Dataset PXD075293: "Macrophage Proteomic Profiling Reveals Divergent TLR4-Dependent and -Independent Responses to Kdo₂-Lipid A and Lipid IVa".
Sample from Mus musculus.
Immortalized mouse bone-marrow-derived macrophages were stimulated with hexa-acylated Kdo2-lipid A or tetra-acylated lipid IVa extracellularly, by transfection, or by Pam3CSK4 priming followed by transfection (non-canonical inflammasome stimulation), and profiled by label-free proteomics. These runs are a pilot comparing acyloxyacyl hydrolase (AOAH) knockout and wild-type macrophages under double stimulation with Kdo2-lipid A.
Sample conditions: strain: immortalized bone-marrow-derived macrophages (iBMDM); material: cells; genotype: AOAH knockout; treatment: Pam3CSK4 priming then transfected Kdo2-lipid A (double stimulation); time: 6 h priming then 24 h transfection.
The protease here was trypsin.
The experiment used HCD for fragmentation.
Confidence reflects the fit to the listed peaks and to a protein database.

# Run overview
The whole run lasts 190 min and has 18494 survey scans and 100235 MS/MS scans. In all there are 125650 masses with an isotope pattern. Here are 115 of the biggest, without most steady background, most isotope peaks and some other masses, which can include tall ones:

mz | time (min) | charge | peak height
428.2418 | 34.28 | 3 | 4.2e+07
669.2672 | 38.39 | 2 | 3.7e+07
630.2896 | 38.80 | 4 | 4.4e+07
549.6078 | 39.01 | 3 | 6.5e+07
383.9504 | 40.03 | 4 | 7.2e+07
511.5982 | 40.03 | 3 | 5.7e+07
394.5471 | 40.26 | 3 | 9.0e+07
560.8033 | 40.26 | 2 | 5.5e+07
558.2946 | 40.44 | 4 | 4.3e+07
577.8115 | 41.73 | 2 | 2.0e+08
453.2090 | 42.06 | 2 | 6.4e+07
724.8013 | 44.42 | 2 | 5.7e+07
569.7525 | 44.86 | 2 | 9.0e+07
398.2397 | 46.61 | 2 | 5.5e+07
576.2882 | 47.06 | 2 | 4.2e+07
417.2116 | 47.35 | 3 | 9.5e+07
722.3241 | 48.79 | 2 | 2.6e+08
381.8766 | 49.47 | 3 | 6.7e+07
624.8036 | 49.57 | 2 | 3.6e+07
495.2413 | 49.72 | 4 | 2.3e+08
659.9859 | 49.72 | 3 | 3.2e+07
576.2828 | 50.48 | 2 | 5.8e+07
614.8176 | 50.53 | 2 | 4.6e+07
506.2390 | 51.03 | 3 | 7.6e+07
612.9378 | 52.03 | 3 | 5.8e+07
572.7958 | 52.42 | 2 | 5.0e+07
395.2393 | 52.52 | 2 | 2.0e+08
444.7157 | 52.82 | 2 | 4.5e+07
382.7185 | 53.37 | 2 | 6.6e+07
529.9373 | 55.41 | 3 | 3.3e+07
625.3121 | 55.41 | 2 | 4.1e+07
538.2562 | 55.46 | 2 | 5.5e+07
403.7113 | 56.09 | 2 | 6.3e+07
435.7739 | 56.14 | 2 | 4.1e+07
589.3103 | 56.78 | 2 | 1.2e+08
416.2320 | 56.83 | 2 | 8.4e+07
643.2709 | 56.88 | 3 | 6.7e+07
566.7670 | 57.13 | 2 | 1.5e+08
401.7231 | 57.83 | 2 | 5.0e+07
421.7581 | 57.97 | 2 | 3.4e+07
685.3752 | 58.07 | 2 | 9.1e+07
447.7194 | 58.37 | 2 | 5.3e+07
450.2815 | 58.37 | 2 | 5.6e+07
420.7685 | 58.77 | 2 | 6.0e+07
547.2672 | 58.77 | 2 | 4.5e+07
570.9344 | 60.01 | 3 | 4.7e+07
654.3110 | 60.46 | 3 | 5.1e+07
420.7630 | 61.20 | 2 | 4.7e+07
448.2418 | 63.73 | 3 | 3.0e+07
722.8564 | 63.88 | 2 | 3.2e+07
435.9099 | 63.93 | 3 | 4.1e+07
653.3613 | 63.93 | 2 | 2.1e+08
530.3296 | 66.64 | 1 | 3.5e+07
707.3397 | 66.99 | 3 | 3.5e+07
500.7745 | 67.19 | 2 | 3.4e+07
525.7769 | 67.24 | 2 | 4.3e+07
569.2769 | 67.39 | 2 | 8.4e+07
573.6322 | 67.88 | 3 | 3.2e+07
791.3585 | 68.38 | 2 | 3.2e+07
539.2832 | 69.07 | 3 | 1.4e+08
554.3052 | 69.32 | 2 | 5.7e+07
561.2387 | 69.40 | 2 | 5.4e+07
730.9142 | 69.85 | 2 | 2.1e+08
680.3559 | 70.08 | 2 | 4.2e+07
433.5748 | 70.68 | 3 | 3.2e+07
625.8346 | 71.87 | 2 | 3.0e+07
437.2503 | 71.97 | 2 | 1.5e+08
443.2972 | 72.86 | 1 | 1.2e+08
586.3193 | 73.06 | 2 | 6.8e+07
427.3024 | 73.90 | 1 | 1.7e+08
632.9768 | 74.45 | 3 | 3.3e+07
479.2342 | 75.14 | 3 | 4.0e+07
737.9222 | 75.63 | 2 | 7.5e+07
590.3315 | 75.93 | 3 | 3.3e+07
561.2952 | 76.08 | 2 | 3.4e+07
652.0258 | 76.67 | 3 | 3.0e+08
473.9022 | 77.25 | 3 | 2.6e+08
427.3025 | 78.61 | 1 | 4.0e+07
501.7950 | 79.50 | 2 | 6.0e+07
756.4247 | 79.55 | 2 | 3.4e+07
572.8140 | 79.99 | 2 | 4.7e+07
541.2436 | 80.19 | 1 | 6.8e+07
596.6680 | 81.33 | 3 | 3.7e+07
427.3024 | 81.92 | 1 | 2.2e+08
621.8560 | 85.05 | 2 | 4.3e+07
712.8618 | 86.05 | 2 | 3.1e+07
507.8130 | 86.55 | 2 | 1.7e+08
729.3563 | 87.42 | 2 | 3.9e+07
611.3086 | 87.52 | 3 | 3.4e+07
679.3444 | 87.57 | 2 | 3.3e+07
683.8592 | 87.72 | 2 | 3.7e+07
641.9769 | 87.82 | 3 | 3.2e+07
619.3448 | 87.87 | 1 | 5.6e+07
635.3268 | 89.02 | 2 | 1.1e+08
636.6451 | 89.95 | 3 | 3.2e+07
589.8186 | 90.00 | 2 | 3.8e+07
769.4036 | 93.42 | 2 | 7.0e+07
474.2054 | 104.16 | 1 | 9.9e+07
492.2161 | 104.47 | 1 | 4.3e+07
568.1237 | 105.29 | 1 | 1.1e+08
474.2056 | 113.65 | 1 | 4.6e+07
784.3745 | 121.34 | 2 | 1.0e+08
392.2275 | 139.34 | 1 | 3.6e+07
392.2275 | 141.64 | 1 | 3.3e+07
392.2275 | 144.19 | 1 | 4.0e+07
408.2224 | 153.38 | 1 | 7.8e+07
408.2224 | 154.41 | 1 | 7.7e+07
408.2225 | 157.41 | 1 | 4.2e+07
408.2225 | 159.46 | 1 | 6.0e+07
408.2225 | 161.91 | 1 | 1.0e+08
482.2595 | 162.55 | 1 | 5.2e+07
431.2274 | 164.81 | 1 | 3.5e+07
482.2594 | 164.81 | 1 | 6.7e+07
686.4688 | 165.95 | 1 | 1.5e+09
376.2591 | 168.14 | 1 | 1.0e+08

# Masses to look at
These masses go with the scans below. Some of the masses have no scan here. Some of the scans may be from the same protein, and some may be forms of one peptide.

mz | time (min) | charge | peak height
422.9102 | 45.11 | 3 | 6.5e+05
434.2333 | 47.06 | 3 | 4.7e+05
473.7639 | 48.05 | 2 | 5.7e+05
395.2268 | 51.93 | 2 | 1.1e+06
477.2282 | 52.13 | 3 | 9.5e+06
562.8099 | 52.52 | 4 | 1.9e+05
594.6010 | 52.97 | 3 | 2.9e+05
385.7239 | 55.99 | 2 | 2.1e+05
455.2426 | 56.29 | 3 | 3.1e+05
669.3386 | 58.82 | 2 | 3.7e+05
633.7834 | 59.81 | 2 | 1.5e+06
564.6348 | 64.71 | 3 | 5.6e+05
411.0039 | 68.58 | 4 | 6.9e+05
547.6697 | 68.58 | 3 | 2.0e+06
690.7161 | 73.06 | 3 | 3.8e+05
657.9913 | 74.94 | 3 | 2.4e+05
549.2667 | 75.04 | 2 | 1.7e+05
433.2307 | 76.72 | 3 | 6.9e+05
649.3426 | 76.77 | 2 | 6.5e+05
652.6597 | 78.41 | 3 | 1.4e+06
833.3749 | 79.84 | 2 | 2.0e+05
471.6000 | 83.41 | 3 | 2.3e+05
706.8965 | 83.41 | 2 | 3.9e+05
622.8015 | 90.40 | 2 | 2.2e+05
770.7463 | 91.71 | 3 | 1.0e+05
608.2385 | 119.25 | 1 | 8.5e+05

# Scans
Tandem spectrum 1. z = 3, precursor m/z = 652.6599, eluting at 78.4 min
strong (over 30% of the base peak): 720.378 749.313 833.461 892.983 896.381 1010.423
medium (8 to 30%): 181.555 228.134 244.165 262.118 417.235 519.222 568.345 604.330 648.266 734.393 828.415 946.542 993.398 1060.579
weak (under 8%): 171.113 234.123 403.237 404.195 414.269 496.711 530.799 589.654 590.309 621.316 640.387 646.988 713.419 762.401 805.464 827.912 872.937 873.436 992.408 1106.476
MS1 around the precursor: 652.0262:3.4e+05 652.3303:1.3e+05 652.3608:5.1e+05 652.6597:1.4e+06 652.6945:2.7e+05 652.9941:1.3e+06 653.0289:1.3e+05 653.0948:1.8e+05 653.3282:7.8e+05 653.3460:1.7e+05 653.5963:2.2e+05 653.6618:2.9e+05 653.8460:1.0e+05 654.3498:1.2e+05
Peptide call: VQAHAAAALINFTEDC(cam)PK (prob. 0.99)
Source protein: Importin-5 (Ipo5, Q8BKC5)
Ion assignments: b_2 at 228.134, internal NF-CO at 234.123, y_2 at 244.165, internal NF at 262.118, y_3 at 404.195, b_9++ at 417.235, y_8-H2O++ at 496.711, y_4 at 519.222, b_11++ at 530.799, b_12++ at 604.330, precursor-NH3+++ at 646.988, y_5 at 648.266, b_8 at 720.378, y_6 at 749.313, a_9 at 805.464, b_9 at 833.461, y_7 at 896.381, b_10 at 946.542, y_8-H2O at 992.408, y_8-NH3 at 993.398, y_8 at 1010.423, b_11 at 1060.579, y_9-NH3 at 1106.476

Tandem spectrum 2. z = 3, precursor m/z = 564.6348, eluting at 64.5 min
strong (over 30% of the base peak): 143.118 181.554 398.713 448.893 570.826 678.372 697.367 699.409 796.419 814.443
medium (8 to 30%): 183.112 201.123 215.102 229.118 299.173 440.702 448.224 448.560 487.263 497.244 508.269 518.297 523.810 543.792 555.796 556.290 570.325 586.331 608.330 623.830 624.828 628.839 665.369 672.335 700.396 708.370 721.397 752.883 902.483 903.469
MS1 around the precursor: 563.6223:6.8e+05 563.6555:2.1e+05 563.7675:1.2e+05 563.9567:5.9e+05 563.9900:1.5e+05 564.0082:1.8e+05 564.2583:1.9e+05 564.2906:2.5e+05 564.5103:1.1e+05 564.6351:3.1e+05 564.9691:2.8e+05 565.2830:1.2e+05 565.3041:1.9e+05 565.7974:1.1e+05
Peptide call: (cam)-LQM(ox)EAPHIIVGTPGR (prob. 0.30)
Source protein: Eukaryotic initiation factor 4A-I (Eif4a1, P60843), if the peptide is right
Ion assignments: a_1 at 143.118, b_2 at 299.173, b_7++ at 440.702, y_5 at 487.263, b_8++ at 497.244, y_10++ at 523.810, y_6 at 586.331, y_13-CH4SO++ at 665.369, y_13++ at 697.367, y_7 at 699.409, y_14-NH3++ at 752.883

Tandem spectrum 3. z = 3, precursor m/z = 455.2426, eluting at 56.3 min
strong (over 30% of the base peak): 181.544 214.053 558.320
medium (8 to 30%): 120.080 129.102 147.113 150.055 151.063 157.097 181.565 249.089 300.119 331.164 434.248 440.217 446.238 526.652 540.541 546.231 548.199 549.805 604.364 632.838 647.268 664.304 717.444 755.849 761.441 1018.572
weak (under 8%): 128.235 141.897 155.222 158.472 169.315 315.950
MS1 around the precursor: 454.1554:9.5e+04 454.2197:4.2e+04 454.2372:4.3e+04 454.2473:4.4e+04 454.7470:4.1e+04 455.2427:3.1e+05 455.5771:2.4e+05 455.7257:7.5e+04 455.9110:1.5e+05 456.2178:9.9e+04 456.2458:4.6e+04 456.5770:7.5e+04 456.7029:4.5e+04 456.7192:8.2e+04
Peptide call: TM(ox)PSDVLEVTKK (prob. 0.99)
Source protein: Eukaryotic initiation factor 4A-I (Eif4a1, P60843)
Ion assignments: y_1-H2O at 129.102, y_1 at 147.113, b_2 at 249.089, internal PSD at 300.119, b_5 at 548.199, y_10-NH3++ at 549.805, y_10++ at 558.320, y_5 at 604.364, b_6 at 647.268, y_6 at 717.444, y_9 at 1018.572

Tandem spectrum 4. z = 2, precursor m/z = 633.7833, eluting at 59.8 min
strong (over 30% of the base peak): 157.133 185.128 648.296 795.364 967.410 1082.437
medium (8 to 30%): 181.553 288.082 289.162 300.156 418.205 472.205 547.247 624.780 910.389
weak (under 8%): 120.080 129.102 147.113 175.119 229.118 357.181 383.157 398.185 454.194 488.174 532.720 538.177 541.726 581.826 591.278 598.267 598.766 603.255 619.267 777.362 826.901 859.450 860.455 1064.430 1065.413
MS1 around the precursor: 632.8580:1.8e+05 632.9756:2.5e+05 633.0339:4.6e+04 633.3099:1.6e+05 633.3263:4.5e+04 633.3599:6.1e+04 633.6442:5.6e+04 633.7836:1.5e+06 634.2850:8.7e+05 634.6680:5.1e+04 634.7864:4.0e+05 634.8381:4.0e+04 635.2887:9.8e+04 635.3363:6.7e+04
Peptide call: ALDGDFTEENR (prob. 0.99)
Source protein: Talin-1 (Tln1, P26039)
Ion assignments: imm F at 120.080, a_2 at 157.133, y_1 at 175.119, b_2 at 185.128, internal LD at 229.118, internal DGD at 288.082, y_2 at 289.162, b_3 at 300.156, b_4 at 357.181, y_6++ at 398.185, y_3 at 418.205, b_5-H2O at 454.194, b_5 at 472.205, y_9-H2O++ at 532.720, y_9++ at 541.726, y_4 at 547.247, a_6 at 591.278, y_10++ at 598.267, y_10++ 13C at 598.766, b_6 at 619.267, precursor-H2O++ at 624.780, y_5 at 648.296, y_6 at 795.364, y_7 at 910.389, y_8 at 967.410, y_9-H2O at 1064.430, y_9-NH3 at 1065.413, y_9 at 1082.437

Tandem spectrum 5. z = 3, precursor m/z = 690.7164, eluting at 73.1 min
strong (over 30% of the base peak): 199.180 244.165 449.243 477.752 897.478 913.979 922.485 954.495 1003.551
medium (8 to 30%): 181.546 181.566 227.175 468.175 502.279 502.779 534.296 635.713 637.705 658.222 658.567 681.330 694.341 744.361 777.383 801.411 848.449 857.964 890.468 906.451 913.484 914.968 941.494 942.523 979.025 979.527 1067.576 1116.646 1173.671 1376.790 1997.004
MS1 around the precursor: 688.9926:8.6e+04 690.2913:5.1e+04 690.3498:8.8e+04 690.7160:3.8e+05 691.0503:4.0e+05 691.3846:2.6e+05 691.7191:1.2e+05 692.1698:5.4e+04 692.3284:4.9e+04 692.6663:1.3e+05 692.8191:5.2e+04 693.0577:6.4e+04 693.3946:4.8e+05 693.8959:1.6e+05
Peptide call: LIESNHPIVLGPNNTNLPK (prob. 0.90)
Source protein: Importin-5 (Ipo5, Q8BKC5)
Ion assignments: a_2 at 199.180, b_2 at 227.175, y_2 at 244.165, y_8++ at 449.243, y_9++ at 477.752, b_9++ at 502.279, b_9++ 13C at 502.779, y_10++ at 534.296, b_6 at 694.341, b_16-H2O++ at 848.449, y_16++ at 857.964, y_8 at 897.478, y_17-H2O++ at 913.484, b_17++ at 913.979, y_17++ at 922.485, y_9 at 954.495, y_18++ at 979.025, y_18++ 13C at 979.527, b_9 at 1003.551, y_10 at 1067.576, b_10 at 1116.646, b_11 at 1173.671, y_13 at 1376.790

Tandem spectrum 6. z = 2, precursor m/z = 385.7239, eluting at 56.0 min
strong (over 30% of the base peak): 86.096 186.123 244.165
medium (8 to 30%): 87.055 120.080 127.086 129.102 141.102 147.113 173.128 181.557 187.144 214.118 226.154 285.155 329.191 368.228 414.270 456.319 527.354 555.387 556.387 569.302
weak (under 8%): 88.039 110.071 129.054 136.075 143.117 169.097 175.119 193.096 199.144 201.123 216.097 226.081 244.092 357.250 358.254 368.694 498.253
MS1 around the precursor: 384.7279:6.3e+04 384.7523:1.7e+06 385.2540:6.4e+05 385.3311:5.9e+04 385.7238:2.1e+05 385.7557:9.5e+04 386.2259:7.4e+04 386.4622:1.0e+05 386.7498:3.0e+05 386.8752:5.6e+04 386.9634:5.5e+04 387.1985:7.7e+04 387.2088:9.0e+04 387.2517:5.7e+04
Peptide call: NELGLPK (prob. 0.98)
Source protein: Proto-oncogene vav (Vav1, P27870) (or a close relative)
Ion assignments: imm L/I at 86.096, a_1 at 87.055, y_1-H2O at 129.102, y_1 at 147.113, a_2 at 216.097, b_2-H2O at 226.081, y_2-H2O at 226.154, b_2 at 244.092, y_2 at 244.165, y_3 at 357.250, y_4 at 414.270, y_5 at 527.354

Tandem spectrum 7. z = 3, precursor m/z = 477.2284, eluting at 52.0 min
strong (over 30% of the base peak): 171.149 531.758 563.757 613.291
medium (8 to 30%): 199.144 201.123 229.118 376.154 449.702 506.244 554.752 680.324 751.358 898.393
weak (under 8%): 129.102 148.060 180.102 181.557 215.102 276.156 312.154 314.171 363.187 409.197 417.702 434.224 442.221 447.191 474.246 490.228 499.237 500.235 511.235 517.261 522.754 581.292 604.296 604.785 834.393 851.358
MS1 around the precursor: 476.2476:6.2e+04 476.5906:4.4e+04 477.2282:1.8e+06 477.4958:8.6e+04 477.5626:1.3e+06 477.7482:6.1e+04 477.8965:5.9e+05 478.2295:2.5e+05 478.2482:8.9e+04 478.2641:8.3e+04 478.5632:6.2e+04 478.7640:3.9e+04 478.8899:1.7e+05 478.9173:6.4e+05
Peptide call: unassigned

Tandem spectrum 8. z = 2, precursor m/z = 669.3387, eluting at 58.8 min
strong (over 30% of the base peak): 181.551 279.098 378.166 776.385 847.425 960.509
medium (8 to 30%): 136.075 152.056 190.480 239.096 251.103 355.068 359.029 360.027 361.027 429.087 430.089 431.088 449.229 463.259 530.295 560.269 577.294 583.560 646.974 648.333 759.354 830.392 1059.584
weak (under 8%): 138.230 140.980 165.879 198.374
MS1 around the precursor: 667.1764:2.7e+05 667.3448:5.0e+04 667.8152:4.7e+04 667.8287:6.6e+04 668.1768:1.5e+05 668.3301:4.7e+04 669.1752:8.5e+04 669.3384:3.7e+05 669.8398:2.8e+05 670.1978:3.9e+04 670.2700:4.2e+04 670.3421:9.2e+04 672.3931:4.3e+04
Peptide call: YDVIAQAQSGTGK (prob. 0.99)
Source protein: Eukaryotic initiation factor 4A-I (Eif4a1, P60843) (or a close relative)
Ion assignments: imm Y at 136.075, a_2 at 251.103, b_2 at 279.098, b_3 at 378.166, y_5 at 449.229, y_11++ at 530.295, y_6-NH3 at 560.269, y_6 at 577.294, y_7 at 648.333, y_8-NH3 at 759.354, y_8 at 776.385, y_9-NH3 at 830.392, y_9 at 847.425, y_10 at 960.509, y_11 at 1059.584

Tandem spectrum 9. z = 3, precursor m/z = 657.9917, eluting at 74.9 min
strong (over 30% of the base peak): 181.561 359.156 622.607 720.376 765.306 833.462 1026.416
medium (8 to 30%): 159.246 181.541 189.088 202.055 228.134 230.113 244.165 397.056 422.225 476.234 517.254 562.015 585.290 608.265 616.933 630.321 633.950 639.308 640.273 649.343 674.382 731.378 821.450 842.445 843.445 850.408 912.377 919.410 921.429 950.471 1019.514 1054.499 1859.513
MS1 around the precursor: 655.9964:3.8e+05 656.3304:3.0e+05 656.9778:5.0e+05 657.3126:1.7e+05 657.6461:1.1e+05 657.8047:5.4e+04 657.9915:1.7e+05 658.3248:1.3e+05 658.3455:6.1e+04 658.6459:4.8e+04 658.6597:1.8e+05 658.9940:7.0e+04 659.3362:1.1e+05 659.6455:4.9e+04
Peptide call: none found

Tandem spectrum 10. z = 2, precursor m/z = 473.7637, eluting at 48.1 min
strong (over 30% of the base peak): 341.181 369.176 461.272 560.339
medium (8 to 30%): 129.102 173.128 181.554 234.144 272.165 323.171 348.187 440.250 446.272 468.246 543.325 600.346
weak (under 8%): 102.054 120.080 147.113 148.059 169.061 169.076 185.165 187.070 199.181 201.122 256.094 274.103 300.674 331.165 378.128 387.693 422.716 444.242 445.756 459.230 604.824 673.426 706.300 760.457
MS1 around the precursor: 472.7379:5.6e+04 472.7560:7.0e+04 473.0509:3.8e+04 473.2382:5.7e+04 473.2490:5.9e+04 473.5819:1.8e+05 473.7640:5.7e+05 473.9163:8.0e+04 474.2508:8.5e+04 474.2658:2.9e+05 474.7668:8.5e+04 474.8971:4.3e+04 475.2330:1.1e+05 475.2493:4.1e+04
Peptide call: EGSLVINSK (prob. 0.99)
Source protein: FACT complex subunit SPT16 (Supt16h, Q920B9)
Ion assignments: a_1 at 102.054, y_1-H2O at 129.102, y_1 at 147.113, b_2-H2O at 169.061, internal SL-CO at 173.128, b_2 at 187.070, internal SL at 201.122, y_2 at 234.144, b_3-H2O at 256.094, b_3 at 274.103, y_3-NH3 at 331.165, y_3 at 348.187, b_4-H2O at 369.176, y_4-NH3 at 444.242, y_4 at 461.272, b_5-H2O at 468.246, y_5 at 560.339, y_6 at 673.426, y_7 at 760.457

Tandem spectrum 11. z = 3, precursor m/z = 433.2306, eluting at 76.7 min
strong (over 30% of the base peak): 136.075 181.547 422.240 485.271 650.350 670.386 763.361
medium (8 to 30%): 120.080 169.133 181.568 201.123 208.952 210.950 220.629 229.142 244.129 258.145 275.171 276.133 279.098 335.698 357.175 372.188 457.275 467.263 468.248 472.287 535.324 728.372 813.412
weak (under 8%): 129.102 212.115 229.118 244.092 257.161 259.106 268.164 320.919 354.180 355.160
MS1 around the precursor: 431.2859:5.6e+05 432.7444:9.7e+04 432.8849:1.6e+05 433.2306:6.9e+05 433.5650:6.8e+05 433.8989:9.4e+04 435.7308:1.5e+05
Peptide call: KDQIYDIFQK (prob. 0.99)
Source protein: Eukaryotic initiation factor 4A-I (Eif4a1, P60843)
Ion assignments: imm F at 120.080, y_1-H2O at 129.102, imm Y at 136.075, internal DI-CO at 201.123, internal DI at 229.118, internal DQ at 244.092, b_2 at 244.129, y_2-H2O at 257.161, y_2-NH3 at 258.145, y_4++ at 268.164, y_2 at 275.171, internal FQ at 276.133, internal YD at 279.098, b_3-H2O at 354.180, b_3-NH3 at 355.160, internal DQI at 357.175, b_3 at 372.188, y_3 at 422.240, a_4 at 457.275, b_4-H2O at 467.263, b_4-NH3 at 468.248, b_4 at 485.271, y_4 at 535.324, y_5 at 650.350, b_6 at 763.361, y_6 at 813.412

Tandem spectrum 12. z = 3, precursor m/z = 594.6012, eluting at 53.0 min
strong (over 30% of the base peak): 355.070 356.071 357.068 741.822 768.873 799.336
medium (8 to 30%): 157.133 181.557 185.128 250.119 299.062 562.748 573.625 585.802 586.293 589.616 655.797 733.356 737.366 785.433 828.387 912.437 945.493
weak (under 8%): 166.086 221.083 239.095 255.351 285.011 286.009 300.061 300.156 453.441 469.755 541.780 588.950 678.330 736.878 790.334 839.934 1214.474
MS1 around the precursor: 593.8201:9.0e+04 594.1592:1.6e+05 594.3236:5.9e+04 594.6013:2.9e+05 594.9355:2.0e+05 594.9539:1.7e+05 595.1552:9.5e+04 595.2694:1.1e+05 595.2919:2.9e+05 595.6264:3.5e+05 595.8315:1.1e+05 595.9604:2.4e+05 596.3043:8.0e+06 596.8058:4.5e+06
Against scan 4, the neutral mass is about 515.23 Da heavier. Shared peaks include that scan's b_2 and b_3. Moved by the same mass, divided by the ion's charge: scan 4's y_6++ to 655.797 (y_10++ here), y_9++ to 799.336 (y_13++ here).
Peptide call: ALDGDFTEENRAQC(cam)R (prob. 0.60)
Source protein: Talin-1 (Tln1, P26039), if the peptide is right
Ion assignments: a_2 at 157.133, b_2 at 185.128, b_3 at 300.156, y_10++ at 655.797, y_12++ at 741.822, y_13-H2O++ at 790.334, y_13++ at 799.336

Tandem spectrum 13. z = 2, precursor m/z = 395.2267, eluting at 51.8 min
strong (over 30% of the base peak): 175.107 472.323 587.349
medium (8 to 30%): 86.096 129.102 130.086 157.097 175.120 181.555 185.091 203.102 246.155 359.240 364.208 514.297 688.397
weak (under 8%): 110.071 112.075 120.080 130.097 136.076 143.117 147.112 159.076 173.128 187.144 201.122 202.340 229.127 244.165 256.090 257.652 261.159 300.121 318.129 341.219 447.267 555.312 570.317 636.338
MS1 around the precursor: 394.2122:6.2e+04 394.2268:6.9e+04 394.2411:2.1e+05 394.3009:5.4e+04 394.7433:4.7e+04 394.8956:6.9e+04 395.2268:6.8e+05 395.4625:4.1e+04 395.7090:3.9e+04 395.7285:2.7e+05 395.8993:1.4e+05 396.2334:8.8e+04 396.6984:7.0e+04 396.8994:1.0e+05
Peptide call: TTDLLAR (prob. 0.99)
Source protein: Eukaryotic initiation factor 4A-I (Eif4a1, P60843) (or a close relative)
Ion assignments: imm L/I at 86.096, a_2 at 175.107, y_1 at 175.120, b_2-H2O at 185.091, b_2 at 203.102, y_2-NH3 at 229.127, y_2 at 246.155, b_3-H2O at 300.121, b_3 at 318.129, y_3 at 359.240, y_4 at 472.323, y_5 at 587.349, y_6 at 688.397

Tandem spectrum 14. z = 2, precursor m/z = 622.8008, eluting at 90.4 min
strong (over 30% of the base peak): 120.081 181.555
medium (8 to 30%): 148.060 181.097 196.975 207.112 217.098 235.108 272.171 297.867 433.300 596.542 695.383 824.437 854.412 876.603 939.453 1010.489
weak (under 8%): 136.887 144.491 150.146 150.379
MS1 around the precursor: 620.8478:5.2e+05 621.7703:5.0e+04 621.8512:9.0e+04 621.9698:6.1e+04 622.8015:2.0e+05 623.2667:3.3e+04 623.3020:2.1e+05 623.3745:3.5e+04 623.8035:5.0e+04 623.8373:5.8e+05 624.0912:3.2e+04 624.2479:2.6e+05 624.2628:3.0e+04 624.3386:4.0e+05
Peptide call: FSADEYFIPR (prob. 0.99)
Source protein: Protein archease (Zbtb8os, Q505B7)
Ion assignments: imm F at 120.081, a_2 at 207.112, b_2-H2O at 217.098, b_2 at 235.108, y_2 at 272.171, y_5 at 695.383, y_6 at 824.437, y_7 at 939.453, y_8 at 1010.489

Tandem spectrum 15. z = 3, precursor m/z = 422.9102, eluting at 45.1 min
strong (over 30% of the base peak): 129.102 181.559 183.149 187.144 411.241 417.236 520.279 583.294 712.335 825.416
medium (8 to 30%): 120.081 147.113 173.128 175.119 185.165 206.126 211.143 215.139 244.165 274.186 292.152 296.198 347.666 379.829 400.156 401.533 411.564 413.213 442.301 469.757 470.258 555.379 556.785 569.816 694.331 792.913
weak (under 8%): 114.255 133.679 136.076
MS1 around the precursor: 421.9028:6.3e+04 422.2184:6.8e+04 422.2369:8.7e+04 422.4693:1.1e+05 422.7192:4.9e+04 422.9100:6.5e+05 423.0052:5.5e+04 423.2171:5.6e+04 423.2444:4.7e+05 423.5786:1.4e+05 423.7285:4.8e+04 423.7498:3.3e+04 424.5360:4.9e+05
Peptide call: KVTLLEGDHVR (prob. 0.99)
Source protein: Cold shock domain-containing protein E1 (Csde1, Q91W50)
Ion assignments: y_1 at 175.119, internal TL-CO at 187.144, y_3++ at 206.126, b_2-NH3 at 211.143, internal TL at 215.139, y_2 at 274.186, y_5++ at 292.152, y_6-H2O++ at 347.666, y_3 at 411.241, y_7++ at 413.213, precursor-NH3+++ at 417.236, b_4 at 442.301, y_8++ at 469.757, y_8++ 13C at 470.258, y_9++ at 520.279, b_5 at 555.379, y_10++ at 569.816, y_5 at 583.294, y_6-H2O at 694.331, y_6 at 712.335, y_7 at 825.416

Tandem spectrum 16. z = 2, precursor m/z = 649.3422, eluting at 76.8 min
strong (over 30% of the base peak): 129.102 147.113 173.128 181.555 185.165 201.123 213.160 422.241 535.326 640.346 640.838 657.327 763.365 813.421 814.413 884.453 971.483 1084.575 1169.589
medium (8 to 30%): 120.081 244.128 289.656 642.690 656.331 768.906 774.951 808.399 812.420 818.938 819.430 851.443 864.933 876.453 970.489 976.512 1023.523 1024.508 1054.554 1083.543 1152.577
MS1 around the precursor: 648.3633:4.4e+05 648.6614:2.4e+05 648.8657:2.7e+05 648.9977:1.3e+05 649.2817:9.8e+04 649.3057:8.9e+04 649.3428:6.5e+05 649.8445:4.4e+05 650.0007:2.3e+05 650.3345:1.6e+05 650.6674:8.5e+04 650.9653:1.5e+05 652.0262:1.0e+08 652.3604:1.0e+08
Same neutral mass as scan 11, at another charge and at about the same time. The peaks in common include scan 11's b_2, b_6, y_3, y_4 and y_6.
Peptide call: KDQIYDIFQK (prob. 0.99)
Source protein: Eukaryotic initiation factor 4A-I (Eif4a1, P60843)
Ion assignments: imm F at 120.081, y_1-H2O at 129.102, y_1 at 147.113, b_2 at 244.128, y_3 at 422.241, y_4 at 535.326, precursor-H2O++ at 640.346, precursor-NH3++ at 640.838, b_6 at 763.365, y_6 at 813.421, b_7 at 876.453, b_8 at 1023.523, y_8 at 1054.554, y_9-NH3 at 1152.577, y_9 at 1169.589

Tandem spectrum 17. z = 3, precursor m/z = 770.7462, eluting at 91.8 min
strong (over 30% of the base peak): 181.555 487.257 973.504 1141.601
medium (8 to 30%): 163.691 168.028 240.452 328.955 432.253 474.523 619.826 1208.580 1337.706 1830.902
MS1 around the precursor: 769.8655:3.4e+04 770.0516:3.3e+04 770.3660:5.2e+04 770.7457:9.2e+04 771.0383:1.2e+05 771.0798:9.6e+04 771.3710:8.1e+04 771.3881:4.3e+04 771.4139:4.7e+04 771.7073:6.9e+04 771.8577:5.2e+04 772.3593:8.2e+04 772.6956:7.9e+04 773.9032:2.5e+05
Peptide call: KLWPFVSDPAPVPSSQAAVSAR (prob. 0.60)
Source protein: Syntaxin-binding protein 2 (Stxbp2, Q64324), if the peptide is right
Ion assignments: y_4 at 432.253, b_8++ at 487.257, b_11++ at 619.826, b_8 at 973.504, b_10 at 1141.601, b_12 at 1337.706

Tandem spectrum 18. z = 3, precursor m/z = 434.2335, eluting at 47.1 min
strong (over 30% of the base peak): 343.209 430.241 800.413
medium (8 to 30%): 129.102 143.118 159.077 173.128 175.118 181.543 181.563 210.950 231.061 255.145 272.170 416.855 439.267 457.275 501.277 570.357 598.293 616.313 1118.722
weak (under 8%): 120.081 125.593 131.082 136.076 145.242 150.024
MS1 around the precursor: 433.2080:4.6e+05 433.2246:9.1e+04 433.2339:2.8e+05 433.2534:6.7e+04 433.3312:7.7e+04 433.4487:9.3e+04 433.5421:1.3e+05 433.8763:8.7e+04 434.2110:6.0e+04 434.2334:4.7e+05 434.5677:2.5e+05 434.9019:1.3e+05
Peptide call: KNITLDDASAPR (prob. 0.99)
Source protein: Cold shock domain-containing protein E1 (Csde1, Q91W50)
Ion assignments: internal AS-CO at 131.082, internal AS at 159.077, y_1 at 175.118, internal DD at 231.061, y_2-NH3 at 255.145, y_2 at 272.170, y_3 at 343.209, y_4 at 430.241, b_4-H2O at 439.267, b_4 at 457.275, y_5 at 501.277, b_5 at 570.357, y_6-H2O at 598.293, b_7 at 800.413

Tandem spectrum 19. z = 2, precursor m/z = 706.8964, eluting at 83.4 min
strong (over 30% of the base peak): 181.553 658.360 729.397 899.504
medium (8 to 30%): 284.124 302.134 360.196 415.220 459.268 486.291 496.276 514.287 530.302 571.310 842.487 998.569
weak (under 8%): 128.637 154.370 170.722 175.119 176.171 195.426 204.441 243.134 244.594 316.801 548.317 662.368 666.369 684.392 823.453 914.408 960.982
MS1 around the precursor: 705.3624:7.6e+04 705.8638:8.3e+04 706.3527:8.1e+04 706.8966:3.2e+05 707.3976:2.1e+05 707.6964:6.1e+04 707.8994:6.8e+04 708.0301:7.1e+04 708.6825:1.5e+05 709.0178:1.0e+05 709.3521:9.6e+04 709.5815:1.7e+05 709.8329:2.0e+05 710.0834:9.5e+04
Peptide call: ATELVGLAQAVNAR (prob. 0.99)
Source protein: Ubiquitin-like modifier-activating enzyme 1 (Uba1, Q02053)
Ion assignments: y_1 at 175.119, internal EL at 243.134, b_3-H2O at 284.124, b_3 at 302.134, y_3 at 360.196, b_4 at 415.220, y_4 at 459.268, a_5 at 486.291, b_5-H2O at 496.276, b_5 at 514.287, y_5 at 530.302, b_6 at 571.310, y_6 at 658.360, y_13-H2O++ at 662.368, b_7-H2O at 666.369, b_7 at 684.392, y_7 at 729.397, y_8 at 842.487, y_9 at 899.504, y_10 at 998.569

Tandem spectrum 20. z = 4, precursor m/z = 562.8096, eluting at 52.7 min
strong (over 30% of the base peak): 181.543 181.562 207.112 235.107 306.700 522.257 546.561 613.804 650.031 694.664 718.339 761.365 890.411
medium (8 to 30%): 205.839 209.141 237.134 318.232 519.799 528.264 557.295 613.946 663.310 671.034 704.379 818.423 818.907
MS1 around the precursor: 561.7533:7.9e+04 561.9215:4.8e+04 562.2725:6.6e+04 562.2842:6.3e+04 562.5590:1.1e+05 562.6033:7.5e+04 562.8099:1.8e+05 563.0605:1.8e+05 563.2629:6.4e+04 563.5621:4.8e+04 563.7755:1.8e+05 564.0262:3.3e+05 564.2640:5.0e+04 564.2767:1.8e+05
Peptide call: none found

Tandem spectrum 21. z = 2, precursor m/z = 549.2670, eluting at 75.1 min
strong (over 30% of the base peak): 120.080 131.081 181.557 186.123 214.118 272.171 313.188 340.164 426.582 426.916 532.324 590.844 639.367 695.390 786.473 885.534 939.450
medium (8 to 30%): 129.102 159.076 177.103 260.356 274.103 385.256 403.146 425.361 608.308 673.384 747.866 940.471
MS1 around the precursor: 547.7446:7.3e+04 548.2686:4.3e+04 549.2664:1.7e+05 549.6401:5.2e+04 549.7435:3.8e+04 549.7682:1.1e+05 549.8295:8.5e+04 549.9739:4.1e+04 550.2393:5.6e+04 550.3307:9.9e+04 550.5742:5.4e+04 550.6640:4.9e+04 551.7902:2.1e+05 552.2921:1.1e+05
Compared with scan 14, this peptide measures about 147.07 Da lighter. The peaks in common include that scan's y_2, y_5 and y_7.
Peptide call: SADEYFIPR (prob. 0.99)
Source protein: Protein archease (Zbtb8os, Q505B7)
Ion assignments: imm F at 120.080, a_2 at 131.081, b_2 at 159.076, y_2 at 272.171, b_3 at 274.103, y_3 at 385.256, b_4 at 403.146, y_4 at 532.324, y_5 at 695.390, y_7 at 939.450

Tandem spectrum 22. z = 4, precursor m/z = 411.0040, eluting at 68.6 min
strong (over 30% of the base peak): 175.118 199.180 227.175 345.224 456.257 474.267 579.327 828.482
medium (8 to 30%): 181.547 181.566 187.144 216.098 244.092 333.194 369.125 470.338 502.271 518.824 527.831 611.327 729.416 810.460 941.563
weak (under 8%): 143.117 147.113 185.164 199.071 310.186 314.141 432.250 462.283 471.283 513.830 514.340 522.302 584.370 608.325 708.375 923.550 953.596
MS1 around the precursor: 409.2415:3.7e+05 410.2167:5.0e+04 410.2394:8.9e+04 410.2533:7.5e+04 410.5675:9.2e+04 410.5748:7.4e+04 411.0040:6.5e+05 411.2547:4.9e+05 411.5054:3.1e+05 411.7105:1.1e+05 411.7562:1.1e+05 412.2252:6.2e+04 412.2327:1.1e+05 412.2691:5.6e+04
Peptide call: ILVKKEELTLEGIR (prob. 0.90)
Source protein: Eukaryotic initiation factor 4A-I (Eif4a1, P60843)
Ion assignments: y_1 at 175.118, a_2 at 199.180, b_2 at 227.175, y_3 at 345.224, y_4-H2O at 456.257, y_4 at 474.267, b_9-H2O++ at 518.824, b_9++ at 527.831, b_10++ at 584.370, b_8 at 953.596

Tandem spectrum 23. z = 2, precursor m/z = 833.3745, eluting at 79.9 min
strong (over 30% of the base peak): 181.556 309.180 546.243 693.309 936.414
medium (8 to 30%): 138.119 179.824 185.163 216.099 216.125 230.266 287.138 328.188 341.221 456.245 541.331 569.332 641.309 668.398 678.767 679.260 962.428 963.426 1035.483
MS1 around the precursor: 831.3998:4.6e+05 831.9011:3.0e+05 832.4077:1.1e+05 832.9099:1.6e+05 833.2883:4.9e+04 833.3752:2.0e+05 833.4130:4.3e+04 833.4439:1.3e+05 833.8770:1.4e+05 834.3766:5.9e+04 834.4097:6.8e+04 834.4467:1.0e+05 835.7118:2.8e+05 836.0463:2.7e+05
Peptide call: NTATNEVGWFPC(cam)NR (prob. 0.90)
Source protein: Proto-oncogene vav (Vav1, P27870)
Ion assignments: b_2 at 216.099, b_3 at 287.138, y_4 at 546.243, y_5 at 693.309, y_7 at 936.414, y_8 at 1035.483

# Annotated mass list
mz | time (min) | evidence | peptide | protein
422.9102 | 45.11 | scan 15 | KVTLLEGDHVR | Csde1
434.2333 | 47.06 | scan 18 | KNITLDDASAPR | Csde1
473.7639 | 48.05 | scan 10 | EGSLVINSK | Supt16h
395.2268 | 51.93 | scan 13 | TTDLLAR | Eif4a1 (or a close relative)
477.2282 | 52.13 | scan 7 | no label | -
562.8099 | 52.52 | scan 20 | no label | -
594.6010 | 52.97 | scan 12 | ALDGDFTEENRAQC(cam)R (uncertain) | Tln1, if the peptide is right
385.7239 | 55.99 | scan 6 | NELGLPK | Vav1 (or a close relative)
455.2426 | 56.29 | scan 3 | TM(ox)PSDVLEVTKK | Eif4a1
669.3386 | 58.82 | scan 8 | YDVIAQAQSGTGK | Eif4a1 (or a close relative)
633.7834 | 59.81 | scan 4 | ALDGDFTEENR | Tln1
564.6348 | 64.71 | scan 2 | (cam)-LQM(ox)EAPHIIVGTPGR (only a guess) | Eif4a1, if the peptide is right
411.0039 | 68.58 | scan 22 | ILVKKEELTLEGIR | Eif4a1
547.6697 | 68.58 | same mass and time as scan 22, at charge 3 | ILVKKEELTLEGIR | Eif4a1
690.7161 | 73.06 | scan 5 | LIESNHPIVLGPNNTNLPK | Ipo5
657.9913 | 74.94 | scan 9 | no label | -
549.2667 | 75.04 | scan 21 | SADEYFIPR | Zbtb8os
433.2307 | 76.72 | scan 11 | KDQIYDIFQK | Eif4a1
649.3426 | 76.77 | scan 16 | KDQIYDIFQK | Eif4a1
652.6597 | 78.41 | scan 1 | VQAHAAAALINFTEDC(cam)PK | Ipo5
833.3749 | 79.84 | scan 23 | NTATNEVGWFPC(cam)NR | Vav1
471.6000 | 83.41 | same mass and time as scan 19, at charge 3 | ATELVGLAQAVNAR | Uba1
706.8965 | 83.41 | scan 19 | ATELVGLAQAVNAR | Uba1
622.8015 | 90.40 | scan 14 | FSADEYFIPR | Zbtb8os
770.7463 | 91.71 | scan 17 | KLWPFVSDPAPVPSSQAAVSAR (uncertain) | Stxbp2, if the peptide is right
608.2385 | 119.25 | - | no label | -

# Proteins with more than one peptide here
- Scans 1 and 5: 2 peptides of Importin-5 (Ipo5, Q8BKC5). These scans cover residues 458-475 and 1019-1037 of its 1097 residues.
- Scans 3, 8, 11, 13, 16 and 22: 5 peptides of Eukaryotic initiation factor 4A-I (Eif4a1, P60843). These scans cover residues 70-82, 193-202, 215-226, 234-247 and 328-334 of its 406 residues. 2 of the peptides could also come from a close relative. Scan 2 may belong here too.
- Scans 6 and 23: 2 peptides of Proto-oncogene vav (Vav1, P27870). These scans cover residues 590-596 and 641-654 of its 845 residues. 1 of the peptides could also come from a close relative.
- Scans 14 and 21: 2 peptides of Protein archease (Zbtb8os, Q505B7). These scans cover residues 100-109 of its 168 residues.
- Scans 15 and 18: 2 peptides of Cold shock domain-containing protein E1 (Csde1, Q91W50). These scans cover residues 307-317 and 758-769 of its 798 residues.